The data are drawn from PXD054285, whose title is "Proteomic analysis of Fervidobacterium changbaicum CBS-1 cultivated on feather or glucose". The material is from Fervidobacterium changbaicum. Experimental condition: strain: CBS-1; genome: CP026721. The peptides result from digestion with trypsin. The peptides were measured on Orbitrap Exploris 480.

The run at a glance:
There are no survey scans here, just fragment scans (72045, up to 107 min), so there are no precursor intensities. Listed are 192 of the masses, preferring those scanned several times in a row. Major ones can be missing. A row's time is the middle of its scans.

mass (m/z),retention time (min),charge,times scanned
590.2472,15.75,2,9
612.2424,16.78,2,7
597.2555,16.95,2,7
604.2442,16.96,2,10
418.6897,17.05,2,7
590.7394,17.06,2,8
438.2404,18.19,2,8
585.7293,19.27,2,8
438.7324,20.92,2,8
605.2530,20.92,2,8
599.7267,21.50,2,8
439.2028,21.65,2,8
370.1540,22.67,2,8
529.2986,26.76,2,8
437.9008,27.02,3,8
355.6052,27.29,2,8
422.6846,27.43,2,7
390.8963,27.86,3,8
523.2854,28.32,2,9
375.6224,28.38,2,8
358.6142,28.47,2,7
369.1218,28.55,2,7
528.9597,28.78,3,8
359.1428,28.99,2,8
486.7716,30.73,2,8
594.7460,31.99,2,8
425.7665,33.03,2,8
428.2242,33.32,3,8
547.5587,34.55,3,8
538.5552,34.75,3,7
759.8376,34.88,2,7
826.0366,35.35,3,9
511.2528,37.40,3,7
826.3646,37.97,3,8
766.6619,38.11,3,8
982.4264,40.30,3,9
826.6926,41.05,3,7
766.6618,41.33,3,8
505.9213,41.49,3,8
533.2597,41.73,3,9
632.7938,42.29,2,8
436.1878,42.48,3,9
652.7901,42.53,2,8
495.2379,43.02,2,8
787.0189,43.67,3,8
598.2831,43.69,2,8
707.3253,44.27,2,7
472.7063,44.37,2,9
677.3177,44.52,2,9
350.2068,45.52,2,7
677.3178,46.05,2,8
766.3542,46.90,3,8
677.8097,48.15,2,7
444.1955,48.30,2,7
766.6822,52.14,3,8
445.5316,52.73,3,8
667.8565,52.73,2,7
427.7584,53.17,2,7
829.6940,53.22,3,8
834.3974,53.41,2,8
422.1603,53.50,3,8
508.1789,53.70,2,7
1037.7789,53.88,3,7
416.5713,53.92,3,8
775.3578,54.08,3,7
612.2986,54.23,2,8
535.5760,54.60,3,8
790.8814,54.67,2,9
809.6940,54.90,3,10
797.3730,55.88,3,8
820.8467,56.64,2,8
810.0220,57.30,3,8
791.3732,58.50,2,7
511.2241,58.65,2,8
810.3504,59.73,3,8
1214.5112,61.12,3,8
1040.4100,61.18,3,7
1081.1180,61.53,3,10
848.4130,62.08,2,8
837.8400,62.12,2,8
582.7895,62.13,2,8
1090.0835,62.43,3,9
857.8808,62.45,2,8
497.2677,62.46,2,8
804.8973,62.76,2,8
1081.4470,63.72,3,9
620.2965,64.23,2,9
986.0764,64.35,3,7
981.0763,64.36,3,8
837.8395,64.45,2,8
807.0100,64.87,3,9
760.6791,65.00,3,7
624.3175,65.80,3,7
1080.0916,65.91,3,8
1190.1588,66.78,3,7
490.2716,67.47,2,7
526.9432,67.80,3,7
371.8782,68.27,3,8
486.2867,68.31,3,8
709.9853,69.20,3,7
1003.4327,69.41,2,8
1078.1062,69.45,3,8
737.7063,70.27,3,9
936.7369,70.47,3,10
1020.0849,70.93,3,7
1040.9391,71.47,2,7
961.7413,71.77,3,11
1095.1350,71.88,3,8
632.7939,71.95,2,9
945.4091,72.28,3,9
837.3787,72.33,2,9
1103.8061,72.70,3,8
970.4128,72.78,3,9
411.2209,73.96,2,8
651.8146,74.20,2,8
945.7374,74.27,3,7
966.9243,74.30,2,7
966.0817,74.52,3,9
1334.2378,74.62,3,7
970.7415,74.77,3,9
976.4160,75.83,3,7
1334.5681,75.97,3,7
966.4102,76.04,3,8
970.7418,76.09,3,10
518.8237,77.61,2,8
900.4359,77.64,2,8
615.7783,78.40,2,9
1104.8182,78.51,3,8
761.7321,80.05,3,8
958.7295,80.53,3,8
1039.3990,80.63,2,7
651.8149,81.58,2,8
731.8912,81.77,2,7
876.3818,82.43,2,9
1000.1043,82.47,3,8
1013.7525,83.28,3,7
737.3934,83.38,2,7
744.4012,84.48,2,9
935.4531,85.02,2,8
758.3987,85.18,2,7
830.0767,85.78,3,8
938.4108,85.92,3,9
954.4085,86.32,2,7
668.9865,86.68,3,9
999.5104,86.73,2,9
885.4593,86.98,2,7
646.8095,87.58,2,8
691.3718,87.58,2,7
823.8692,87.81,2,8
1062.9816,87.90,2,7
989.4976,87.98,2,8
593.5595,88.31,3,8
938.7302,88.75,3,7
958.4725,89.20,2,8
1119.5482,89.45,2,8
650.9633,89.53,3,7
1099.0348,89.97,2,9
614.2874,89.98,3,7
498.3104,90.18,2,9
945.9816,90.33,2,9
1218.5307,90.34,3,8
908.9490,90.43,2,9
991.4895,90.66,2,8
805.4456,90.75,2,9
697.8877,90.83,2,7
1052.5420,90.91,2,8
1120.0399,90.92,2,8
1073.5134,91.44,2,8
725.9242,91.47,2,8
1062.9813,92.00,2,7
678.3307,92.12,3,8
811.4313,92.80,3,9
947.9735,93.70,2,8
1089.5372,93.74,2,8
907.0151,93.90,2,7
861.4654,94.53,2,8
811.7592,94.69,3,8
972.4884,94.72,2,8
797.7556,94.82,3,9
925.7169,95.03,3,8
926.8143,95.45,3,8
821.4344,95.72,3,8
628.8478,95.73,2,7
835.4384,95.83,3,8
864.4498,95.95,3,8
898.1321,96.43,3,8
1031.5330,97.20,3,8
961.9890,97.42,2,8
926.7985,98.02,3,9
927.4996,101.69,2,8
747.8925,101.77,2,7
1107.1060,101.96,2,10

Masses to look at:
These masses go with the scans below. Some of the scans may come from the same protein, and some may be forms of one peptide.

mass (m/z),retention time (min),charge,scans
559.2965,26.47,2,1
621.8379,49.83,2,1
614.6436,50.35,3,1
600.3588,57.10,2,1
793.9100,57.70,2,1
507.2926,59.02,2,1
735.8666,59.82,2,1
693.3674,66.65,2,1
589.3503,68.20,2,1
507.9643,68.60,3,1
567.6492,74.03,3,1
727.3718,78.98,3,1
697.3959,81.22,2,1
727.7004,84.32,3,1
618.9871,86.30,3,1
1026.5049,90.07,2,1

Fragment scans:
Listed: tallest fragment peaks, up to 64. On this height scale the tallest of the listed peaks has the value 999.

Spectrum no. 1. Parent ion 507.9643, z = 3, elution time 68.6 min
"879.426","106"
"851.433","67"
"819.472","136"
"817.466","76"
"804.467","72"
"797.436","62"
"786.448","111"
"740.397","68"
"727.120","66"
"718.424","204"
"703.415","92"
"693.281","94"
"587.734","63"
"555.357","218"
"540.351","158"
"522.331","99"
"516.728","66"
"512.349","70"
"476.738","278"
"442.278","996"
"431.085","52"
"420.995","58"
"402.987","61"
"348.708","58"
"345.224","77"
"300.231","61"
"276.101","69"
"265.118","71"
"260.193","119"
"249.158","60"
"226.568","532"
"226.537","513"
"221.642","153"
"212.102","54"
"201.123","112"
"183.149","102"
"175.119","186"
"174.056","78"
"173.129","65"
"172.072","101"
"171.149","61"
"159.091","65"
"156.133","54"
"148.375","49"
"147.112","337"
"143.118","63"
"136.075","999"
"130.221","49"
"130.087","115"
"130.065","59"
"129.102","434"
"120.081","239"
Labelled peaks: y1 at 175.12, y3 at 345.22, y4 at 442.28, y4++ at 221.64, y5 at 555.36, y6 at 718.42, y7 at 819.47, b6 at 540.35, b7 at 703.42, b8 at 804.47, b8-H2O at 786.45, int. YT at 265.12, imm. Y at 136.08
Assignment: KIAAGVYTYLPLGR [99%]

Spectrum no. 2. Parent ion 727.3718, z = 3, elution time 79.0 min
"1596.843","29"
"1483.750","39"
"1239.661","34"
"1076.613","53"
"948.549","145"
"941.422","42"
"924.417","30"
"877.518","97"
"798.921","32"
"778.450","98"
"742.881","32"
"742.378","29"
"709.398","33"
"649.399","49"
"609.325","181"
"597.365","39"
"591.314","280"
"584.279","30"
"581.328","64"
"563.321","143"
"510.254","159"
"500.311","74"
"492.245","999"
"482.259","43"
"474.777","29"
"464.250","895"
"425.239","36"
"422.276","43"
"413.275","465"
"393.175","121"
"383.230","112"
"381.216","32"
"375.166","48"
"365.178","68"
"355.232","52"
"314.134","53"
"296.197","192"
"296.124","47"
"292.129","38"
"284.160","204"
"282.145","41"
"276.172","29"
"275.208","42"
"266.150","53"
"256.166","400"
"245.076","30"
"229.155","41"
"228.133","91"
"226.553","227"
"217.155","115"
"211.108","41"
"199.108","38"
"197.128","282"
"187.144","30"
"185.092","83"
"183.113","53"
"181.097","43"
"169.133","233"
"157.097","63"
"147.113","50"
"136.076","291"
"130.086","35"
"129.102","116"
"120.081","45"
Labelled peaks: y1 at 147.11, y2 at 275.21, y3 at 422.28, y5 at 649.40, y6 at 778.45, y7 at 877.52, y8 at 948.55, y8++ at 474.78, y9 at 1076.61, y10 at 1239.66, y12 at 1483.75, y12++ at 742.38, y13 at 1596.84, y13++ at 798.92, b2 at 228.13, b5 at 584.28, b8 at 941.42, y1-H2O at 129.10, y1-NH3 at 130.09, y6-NH3++ at 381.22, b2-NH3 at 211.11, b8-NH3 at 924.42, imm. F at 120.08, imm. Y at 136.08, y12++ M+1 at 742.88
Assignment: LNNNQLDEYQAVENIFKK [99%]

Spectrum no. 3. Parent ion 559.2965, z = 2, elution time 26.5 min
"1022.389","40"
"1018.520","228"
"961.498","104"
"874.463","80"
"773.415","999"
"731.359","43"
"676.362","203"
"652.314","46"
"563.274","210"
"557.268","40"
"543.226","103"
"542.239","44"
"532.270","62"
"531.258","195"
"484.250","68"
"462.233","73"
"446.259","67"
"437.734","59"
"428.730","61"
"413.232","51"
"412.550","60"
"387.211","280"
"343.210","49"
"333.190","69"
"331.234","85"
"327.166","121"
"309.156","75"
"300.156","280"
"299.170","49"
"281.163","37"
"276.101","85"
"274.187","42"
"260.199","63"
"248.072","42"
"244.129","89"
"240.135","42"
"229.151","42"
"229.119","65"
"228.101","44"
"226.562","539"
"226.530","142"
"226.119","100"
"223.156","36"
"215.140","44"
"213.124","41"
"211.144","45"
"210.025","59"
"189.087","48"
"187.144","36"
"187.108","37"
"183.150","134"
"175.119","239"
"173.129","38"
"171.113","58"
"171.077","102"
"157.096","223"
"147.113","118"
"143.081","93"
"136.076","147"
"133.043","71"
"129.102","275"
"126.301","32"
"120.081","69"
Labelled peaks: y1 at 175.12, y3 at 333.19, y4 at 462.23, y5 at 563.27, y6 at 676.36, y7 at 773.42, y7++ at 387.21, y8 at 874.46, y8++ at 437.73, y9 at 961.50, y10 at 1018.52, b2 at 157.10, b3 at 244.13, y8-H2O++ at 428.73, b3-H2O at 226.12, b4-H2O at 327.17, a2 at 129.10, int. ST-H2O at 171.08, int. PL-CO at 183.15, int. LT-CO at 187.14, int. ST at 189.09, int. PL at 211.14, int. LT at 215.14
Assignment: VGSTPLTEGTR [99%]

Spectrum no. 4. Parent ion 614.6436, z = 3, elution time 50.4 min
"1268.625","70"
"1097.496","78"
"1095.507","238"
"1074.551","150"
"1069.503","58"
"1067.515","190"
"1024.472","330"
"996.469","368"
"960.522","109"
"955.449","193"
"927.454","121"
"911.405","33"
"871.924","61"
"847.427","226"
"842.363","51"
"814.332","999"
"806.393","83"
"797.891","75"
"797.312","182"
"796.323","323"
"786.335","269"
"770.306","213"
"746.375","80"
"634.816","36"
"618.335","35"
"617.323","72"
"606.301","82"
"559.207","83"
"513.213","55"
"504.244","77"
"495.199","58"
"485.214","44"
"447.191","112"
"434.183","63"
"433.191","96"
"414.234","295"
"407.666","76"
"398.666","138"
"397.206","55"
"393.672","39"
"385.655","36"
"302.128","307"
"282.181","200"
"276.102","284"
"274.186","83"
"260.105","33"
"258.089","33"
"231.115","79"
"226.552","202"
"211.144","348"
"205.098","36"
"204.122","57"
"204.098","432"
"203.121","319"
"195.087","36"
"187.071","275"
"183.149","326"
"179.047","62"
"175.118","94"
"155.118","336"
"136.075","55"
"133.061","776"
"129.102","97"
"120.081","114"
Labelled peaks: y1 at 175.12, y4 at 504.24, y5 at 617.32, y6 at 746.38, y7 at 847.43, y8 at 960.52, y9 at 1074.55, y10++ at 606.30, y11 at 1268.63, y11++ at 634.82, y14++ at 806.39, y15++ at 871.92, b2 at 231.12, y14-NH3++ at 797.89, b8-NH3++ at 433.19, a2 at 203.12
Assignment: VMETIGHNITELNNTR [99%]

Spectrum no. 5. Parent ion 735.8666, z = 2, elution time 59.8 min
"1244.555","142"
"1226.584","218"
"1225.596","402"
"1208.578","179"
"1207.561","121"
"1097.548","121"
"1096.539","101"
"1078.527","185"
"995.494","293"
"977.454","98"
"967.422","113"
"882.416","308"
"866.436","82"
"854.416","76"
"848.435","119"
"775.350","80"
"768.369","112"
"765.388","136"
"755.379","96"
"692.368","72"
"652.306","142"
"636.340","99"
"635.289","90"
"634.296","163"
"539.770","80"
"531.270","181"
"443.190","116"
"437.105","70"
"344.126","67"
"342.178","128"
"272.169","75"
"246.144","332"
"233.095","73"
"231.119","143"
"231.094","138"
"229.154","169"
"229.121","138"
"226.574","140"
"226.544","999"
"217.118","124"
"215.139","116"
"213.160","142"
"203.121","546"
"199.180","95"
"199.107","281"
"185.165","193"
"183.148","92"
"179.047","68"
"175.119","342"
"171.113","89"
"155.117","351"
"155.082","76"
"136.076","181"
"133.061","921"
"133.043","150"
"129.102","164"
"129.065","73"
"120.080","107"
Labelled peaks: y1 at 133.06, y2 at 246.14, b2 at 231.12, b7 at 768.37, b8 at 882.42, b9 at 995.49, b10 at 1096.54, b11 at 1225.60, y2-NH3 at 229.12, b4-H2O at 443.19, b10-H2O at 1078.53, b10-H2O++ at 539.77, b11-H2O at 1207.56, b11-NH3 at 1208.58, a2 at 203.12, a8 at 854.42, b10 M+1 at 1097.55
Assignment: VMETIGHNITELN [99%]

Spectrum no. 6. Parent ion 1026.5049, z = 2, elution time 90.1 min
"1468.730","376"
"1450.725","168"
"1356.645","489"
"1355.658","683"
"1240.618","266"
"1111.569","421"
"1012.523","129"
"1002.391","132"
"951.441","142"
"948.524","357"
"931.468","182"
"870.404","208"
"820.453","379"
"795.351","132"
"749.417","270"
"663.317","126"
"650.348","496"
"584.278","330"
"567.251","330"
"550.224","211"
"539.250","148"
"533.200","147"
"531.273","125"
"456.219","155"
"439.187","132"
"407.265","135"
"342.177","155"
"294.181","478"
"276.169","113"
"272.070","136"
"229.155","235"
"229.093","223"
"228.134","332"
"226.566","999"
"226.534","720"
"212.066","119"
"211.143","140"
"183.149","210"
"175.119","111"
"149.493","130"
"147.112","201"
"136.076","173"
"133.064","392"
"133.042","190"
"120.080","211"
Relative to scan 2, this peptide measures about 128.10 Da lighter. Recurring here: that scan's b2, b5 and y1. Shifted by that mass: that scan's y3 to 294.18 (y2 here), y6 to 650.35 (y5 here), y7 to 749.42 (y6 here), y8 to 820.45 (y7 here), y10 to 1111.57 (y9 here).
Labelled peaks: y1 at 147.11, y2 at 294.18, y3 at 407.27, y5 at 650.35, y6 at 749.42, y7 at 820.45, y9 at 1111.57, y10 at 1240.62, y12 at 1468.73, b2 at 228.13, b3 at 342.18, b4 at 456.22, b5 at 584.28, y2-H2O at 276.17, y12-H2O at 1450.73, b5-NH3 at 567.25, int. NN at 229.09, imm. F at 120.08, imm. Y at 136.08
Assignment: LNNNQLDEYQAVENIFK [99%]

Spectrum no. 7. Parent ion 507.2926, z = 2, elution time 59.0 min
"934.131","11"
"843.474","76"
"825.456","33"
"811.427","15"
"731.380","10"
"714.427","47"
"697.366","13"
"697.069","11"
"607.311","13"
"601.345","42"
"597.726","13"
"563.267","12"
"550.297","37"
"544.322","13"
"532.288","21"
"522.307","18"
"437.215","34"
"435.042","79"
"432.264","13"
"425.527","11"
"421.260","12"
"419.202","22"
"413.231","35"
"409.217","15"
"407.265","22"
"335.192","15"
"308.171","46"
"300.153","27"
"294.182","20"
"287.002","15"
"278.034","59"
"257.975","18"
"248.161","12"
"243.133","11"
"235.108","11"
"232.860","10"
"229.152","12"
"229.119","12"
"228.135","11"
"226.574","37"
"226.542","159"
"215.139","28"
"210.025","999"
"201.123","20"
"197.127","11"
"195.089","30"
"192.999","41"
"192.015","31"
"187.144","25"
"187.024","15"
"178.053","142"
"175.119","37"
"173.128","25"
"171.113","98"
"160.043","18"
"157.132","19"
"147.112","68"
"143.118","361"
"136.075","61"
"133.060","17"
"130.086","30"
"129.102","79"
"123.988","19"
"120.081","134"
Labelled peaks: y1 at 147.11, y2 at 294.18, y3 at 407.27, y4 at 544.32, y5 at 601.35, y6 at 714.43, y7 at 843.47, b2 at 171.11, b3 at 300.15, b4 at 413.23, b6 at 607.31, y1-H2O at 129.10, y1-NH3 at 130.09, y7-H2O at 825.46, a2 at 143.12, int. LGH at 308.17, int. ELGH at 437.22, imm. F at 120.08
Assignment: GIELGHIFK [99%]

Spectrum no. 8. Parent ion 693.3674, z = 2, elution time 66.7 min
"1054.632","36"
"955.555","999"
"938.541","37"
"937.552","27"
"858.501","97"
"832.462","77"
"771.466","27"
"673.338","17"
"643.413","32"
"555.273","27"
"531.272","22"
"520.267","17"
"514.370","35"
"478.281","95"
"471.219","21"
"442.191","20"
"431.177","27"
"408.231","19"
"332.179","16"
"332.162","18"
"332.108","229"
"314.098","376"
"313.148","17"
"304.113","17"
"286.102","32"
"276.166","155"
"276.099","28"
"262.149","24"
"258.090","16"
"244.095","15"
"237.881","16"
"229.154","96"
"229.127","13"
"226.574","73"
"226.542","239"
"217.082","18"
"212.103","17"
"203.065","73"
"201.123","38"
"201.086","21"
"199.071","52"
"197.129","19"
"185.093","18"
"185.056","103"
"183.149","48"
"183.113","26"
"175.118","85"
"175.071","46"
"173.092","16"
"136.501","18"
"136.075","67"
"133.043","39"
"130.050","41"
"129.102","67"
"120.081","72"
Labelled peaks: y1 at 175.12, y4 at 514.37, y5 at 643.41, y6 at 771.47, y7 at 858.50, y8 at 955.56, y8++ at 478.28, y9 at 1054.63, b2 at 203.07, b3 at 332.11, b4 at 431.18, y8-H2O at 937.55, b2-H2O at 185.06, b3-H2O at 314.10, a2 at 175.07, a3 at 304.11, int. PS at 185.09, int. VP at 197.13, int. SE-H2O at 199.07, int. SE at 217.08, int. PSQ at 313.15, int. PSQE at 442.19, int. PSQEL at 555.27
Assignment: DSEVPSQELLIR [99%]

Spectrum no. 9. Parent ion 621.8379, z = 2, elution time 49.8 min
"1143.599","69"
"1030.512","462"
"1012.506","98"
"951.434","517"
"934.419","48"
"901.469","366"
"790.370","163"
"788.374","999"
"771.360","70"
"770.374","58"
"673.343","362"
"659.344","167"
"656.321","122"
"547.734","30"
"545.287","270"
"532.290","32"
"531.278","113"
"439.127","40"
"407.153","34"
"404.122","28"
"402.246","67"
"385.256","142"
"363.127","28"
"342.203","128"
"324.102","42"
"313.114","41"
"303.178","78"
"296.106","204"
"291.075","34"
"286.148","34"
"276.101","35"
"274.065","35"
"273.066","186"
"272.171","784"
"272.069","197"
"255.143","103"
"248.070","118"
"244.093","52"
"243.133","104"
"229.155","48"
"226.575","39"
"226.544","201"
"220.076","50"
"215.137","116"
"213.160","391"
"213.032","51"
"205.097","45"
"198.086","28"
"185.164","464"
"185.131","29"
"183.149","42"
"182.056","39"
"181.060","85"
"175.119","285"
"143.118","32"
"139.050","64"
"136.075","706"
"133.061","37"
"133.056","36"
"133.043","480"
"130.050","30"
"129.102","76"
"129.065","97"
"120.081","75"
Labelled peaks: y1 at 175.12, y2 at 303.18, y3 at 402.25, y5 at 659.34, y7 at 901.47, y8 at 1030.51, y9 at 1143.60, b2 at 213.16, b3 at 342.20, y2-NH3 at 286.15, y6-H2O at 770.37, y6-NH3 at 771.36, y8-H2O at 1012.51, a2 at 185.16
Assignment: VLEIEQEVQR [99%]

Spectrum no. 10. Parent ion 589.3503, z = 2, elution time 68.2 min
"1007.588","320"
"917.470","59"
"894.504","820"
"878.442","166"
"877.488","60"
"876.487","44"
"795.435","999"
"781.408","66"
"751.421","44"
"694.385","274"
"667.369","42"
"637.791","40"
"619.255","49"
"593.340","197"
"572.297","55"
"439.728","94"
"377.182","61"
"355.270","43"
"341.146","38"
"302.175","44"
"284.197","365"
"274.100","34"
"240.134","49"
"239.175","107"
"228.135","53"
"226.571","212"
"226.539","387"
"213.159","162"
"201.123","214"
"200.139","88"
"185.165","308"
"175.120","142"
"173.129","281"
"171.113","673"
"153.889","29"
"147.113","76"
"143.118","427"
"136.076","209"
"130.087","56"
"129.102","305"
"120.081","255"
Labelled peaks: y1 at 175.12, y5 at 593.34, y6 at 694.39, y7 at 795.44, y8 at 894.50, y9 at 1007.59, b2 at 171.11, b3 at 284.20, y8-H2O at 876.49, a2 at 143.12, int. VT-CO at 173.13, int. VI-CO at 185.17, int. VT at 201.12, int. VI at 213.16, imm. F at 120.08
Assignment: AVIVTTGTFLR [99%]

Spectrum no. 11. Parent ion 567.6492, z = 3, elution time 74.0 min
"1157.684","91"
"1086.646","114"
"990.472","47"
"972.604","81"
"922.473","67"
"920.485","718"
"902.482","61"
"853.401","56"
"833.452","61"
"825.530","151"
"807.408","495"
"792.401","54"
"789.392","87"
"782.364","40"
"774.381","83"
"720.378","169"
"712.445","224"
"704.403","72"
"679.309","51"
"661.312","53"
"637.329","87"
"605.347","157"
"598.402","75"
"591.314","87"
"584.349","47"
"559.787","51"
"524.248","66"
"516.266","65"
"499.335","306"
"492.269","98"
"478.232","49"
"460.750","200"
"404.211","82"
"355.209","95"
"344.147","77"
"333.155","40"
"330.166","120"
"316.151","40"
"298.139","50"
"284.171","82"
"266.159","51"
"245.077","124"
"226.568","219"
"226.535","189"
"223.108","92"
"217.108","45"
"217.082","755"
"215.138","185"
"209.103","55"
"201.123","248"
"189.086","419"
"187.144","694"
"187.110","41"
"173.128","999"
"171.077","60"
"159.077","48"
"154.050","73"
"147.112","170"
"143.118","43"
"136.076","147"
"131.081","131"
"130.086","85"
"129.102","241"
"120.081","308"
Labelled peaks: y1 at 147.11, y4 at 499.34, y5 at 598.40, y6 at 712.45, y7 at 825.53, y8 at 972.60, y9 at 1086.65, y10 at 1157.68, b2 at 201.12, b3 at 330.17, y1-H2O at 129.10, y1-NH3 at 130.09, a2 at 173.13, int. ANF at 333.16, int. VED at 344.15, imm. F at 120.08
Assignment: TVEDVANFLNVPVRK [99%]

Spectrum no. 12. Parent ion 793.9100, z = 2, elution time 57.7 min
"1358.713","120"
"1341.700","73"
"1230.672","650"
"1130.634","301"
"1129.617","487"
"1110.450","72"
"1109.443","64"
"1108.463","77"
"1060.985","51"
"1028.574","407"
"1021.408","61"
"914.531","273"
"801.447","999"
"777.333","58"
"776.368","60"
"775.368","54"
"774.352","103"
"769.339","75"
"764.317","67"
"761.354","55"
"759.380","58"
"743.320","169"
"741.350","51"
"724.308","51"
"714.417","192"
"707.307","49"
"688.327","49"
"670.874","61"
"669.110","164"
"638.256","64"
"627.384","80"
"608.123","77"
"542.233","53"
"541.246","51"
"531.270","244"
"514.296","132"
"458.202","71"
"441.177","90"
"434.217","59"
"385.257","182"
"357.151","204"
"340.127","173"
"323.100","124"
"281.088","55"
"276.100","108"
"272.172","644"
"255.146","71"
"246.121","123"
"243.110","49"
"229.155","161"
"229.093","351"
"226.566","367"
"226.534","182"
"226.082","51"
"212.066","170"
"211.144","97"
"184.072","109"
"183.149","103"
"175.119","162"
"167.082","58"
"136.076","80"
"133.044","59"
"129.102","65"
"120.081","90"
Labelled peaks: y1 at 175.12, y2 at 272.17, y3 at 385.26, y4 at 514.30, y5 at 627.38, y6 at 714.42, y7 at 801.45, y8 at 914.53, y9 at 1028.57, y10 at 1129.62, y11 at 1230.67, y12 at 1358.71, b2 at 229.09, b3 at 357.15, b4 at 458.20, y2-NH3 at 255.15, y12-NH3 at 1341.70, b2-NH3 at 212.07, b3-NH3 at 340.13, b4-NH3 at 441.18, b7-NH3 at 769.34, int. IP-CO at 183.15, int. IP at 211.14, int. NQ at 243.11
Assignment: NNQTTNISSIEIPR [99%]

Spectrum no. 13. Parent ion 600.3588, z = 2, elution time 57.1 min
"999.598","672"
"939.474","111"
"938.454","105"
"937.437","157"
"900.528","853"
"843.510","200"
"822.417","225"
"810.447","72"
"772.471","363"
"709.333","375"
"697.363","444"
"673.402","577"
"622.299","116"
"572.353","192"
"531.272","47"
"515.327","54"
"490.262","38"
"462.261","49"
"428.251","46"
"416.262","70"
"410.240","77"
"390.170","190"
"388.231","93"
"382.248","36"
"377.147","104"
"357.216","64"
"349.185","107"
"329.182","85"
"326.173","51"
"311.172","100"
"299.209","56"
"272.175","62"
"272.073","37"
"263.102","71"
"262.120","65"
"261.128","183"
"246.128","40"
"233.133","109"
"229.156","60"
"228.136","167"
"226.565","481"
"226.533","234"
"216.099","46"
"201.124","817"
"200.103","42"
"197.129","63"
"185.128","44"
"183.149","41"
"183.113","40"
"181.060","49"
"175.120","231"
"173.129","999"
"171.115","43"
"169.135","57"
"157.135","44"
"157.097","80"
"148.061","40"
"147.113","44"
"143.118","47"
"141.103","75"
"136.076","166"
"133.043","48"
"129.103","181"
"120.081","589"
Labelled peaks: y1 at 175.12, y4 at 416.26, y5 at 515.33, y6 at 572.35, y7 at 673.40, y8 at 772.47, y9 at 843.51, y10 at 900.53, y11 at 999.60, b2 at 201.12, b4 at 357.22, b5 at 428.25, b2-H2O at 183.11, b5-H2O at 410.24, a2 at 173.13, int. VG-CO at 129.10, int. AV-CO at 143.12, int. VG at 157.10, int. LA-CO at 157.14, int. AV at 171.12, int. LA at 185.13, int. VGA at 228.14, int. GAVT at 329.18
Assignment: TVVGAVTGVGLAR [99%]

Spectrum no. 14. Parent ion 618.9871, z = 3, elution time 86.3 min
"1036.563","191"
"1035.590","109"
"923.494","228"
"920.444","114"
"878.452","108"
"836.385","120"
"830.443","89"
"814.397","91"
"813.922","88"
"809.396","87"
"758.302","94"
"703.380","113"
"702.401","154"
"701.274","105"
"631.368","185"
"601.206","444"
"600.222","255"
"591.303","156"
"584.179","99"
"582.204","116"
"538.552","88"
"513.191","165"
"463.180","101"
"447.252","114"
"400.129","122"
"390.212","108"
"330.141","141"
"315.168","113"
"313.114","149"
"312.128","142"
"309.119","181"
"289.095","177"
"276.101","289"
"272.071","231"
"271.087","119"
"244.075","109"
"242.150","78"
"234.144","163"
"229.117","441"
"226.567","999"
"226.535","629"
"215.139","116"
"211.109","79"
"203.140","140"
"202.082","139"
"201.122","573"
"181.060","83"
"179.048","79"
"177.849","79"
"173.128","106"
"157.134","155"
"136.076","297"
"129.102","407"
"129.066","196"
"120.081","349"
Labelled peaks: y2 at 234.14, y4 at 447.25, y6 at 631.37, y8 at 923.49, y9 at 1036.56, y14++ at 813.92, y15++ at 878.45, b2 at 229.12, y1-H2O at 129.10, b2-H2O at 211.11, a2 at 201.12, int. EADF at 463.18, imm. F at 120.08, imm. Y at 136.08
Assignment: VEADFEKIYEALNVSK [90%]

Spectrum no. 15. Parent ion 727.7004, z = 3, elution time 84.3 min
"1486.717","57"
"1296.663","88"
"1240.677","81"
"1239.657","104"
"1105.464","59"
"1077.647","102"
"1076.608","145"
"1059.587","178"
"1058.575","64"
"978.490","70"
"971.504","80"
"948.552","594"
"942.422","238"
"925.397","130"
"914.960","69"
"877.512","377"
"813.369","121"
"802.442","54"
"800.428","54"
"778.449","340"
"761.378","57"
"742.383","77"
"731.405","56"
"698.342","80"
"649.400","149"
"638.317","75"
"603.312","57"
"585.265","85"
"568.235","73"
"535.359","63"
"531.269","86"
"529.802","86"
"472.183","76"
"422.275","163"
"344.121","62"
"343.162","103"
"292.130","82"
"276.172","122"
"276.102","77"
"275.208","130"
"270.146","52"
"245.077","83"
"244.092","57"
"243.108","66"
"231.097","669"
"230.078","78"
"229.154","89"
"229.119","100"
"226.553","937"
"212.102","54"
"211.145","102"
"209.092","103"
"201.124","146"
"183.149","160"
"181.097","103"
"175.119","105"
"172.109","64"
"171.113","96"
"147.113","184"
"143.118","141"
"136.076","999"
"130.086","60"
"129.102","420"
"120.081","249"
Compared with scan 2, the neutral mass is about 0.99 Da heavier. The peaks in common include scan 2's y3, y5, y6, y7, y8, y9, y10 and y12++. Moved by the same mass: that scan's b2 to 229.12, b5 to 585.27, b8 to 942.42.
Labelled peaks: y1 at 147.11, y2 at 275.21, y3 at 422.28, y4 at 535.36, y5 at 649.40, y6 at 778.45, y7 at 877.51, y8 at 948.55, y9 at 1076.61, y10 at 1239.66, y12++ at 742.38, b2 at 229.12, b3 at 343.16, b5 at 585.27, b6 at 698.34, b7 at 813.37, b8 at 942.42, b9 at 1105.46, y1-H2O at 129.10, y1-NH3 at 130.09, y9-NH3 at 1059.59, y9-H2O++ at 529.80, b5-NH3 at 568.24, b8-NH3 at 925.40, a2 at 201.12, int. AV-CO at 143.12, int. AV at 171.11, int. N(deam)N at 230.08, int. NQ at 243.11, int. EN at 244.09, int. DE at 245.08, int. FK at 276.17, int. YQ at 292.13, int. N(deam)NN at 344.12, imm. F at 120.08, imm. Y at 136.08
Assignment: LN(deam)NNQLDEYQAVENIFKK [95%]

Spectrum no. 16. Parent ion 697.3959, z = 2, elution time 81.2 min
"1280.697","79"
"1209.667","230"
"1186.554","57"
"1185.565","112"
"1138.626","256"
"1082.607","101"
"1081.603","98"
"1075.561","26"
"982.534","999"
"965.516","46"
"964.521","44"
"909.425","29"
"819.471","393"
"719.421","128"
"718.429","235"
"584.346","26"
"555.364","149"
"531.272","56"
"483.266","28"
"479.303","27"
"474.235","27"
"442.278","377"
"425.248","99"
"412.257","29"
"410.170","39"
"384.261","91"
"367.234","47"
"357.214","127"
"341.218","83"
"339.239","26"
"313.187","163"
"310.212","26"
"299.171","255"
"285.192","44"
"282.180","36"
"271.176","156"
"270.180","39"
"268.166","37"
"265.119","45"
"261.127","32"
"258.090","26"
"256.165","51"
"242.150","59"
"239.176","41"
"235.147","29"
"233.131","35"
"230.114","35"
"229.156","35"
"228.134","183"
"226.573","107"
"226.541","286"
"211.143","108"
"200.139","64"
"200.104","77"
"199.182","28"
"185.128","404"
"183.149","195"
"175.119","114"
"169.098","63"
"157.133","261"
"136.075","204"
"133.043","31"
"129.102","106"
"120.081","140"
Against scan 1, this peptide measures about 128.09 Da lighter. Shared peaks include that scan's y1, y4, y5, y6 and y7. Shifted by that mass: that scan's b6 to 412.26 (b5 here).
Labelled peaks: y1 at 175.12, y4 at 442.28, y5 at 555.36, y6 at 718.43, y7 at 819.47, y8 at 982.53, y9 at 1081.60, y10 at 1138.63, y11 at 1209.67, y12 at 1280.70, b2 at 185.13, b3 at 256.17, b4 at 313.19, b5 at 412.26, y4-NH3 at 425.25, y8-H2O at 964.52, y8-NH3 at 965.52, a2 at 157.13, a4 at 285.19, a5 at 384.26, int. LP-CO at 183.15, int. AAG at 200.10, int. LP at 211.14, int. AGV at 228.13, int. YT at 265.12, int. PLG at 268.17, int. AAGV at 299.17, imm. Y at 136.08, y9 M+1 at 1082.61
Assignment: IAAGVYTYLPLGR [99%]

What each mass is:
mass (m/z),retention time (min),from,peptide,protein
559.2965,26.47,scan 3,VGSTPLTEGTR,mnmG
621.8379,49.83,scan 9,VLEIEQEVQR,mnmG
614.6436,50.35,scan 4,VMETIGHNITELNNTR,Phosphate transporter (A0ABX5QQF8)
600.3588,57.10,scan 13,TVVGAVTGVGLAR,Phosphate transporter (A0ABX5QQF8)
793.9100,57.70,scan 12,NNQTTNISSIEIPR,Phosphate transporter (A0ABX5QQF8)
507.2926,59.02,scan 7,GIELGHIFK,proS
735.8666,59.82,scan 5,VMETIGHNITELN,Phosphate transporter (A0ABX5QQF8)
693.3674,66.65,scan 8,DSEVPSQELLIR,proS
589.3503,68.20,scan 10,AVIVTTGTFLR,mnmG
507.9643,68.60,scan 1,KIAAGVYTYLPLGR,proS
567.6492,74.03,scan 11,TVEDVANFLNVPVRK,proS
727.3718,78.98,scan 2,LNNNQLDEYQAVENIFKK,Phosphate transporter (A0ABX5QQF8)
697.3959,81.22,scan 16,IAAGVYTYLPLGR,proS
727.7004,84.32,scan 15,LN(deam)NNQLDEYQAVENIFKK,Phosphate transporter (A0ABX5QQF8)
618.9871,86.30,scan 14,VEADFEKIYEALNVSK,proS
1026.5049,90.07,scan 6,LNNNQLDEYQAVENIFK,Phosphate transporter (A0ABX5QQF8)

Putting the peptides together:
- Scans 1, 7, 8, 11, 14 and 16: 6 peptides of Proline--tRNA ligase (proS, A0ABX5QQ04). These scans cover residues 17-28, 34-47, 261-275, 403-411 and 548-563 of its 572 residues.
- Scans 2, 4, 5, 6, 12, 13 and 15: 6 peptides of Phosphate transporter (CBS1_01930, A0ABX5QQF8). These scans cover residues 225-242, 275-288, 309-324 and 351-363 of its 402 residues.
- Scans 3, 9 and 10: 3 peptides of tRNA uridine 5-carboxymethylaminomethyl modification enzyme MnmG (mnmG, A0ABX5QSV1). These scans cover residues 161-171, 478-487 and 510-520 of its 631 residues.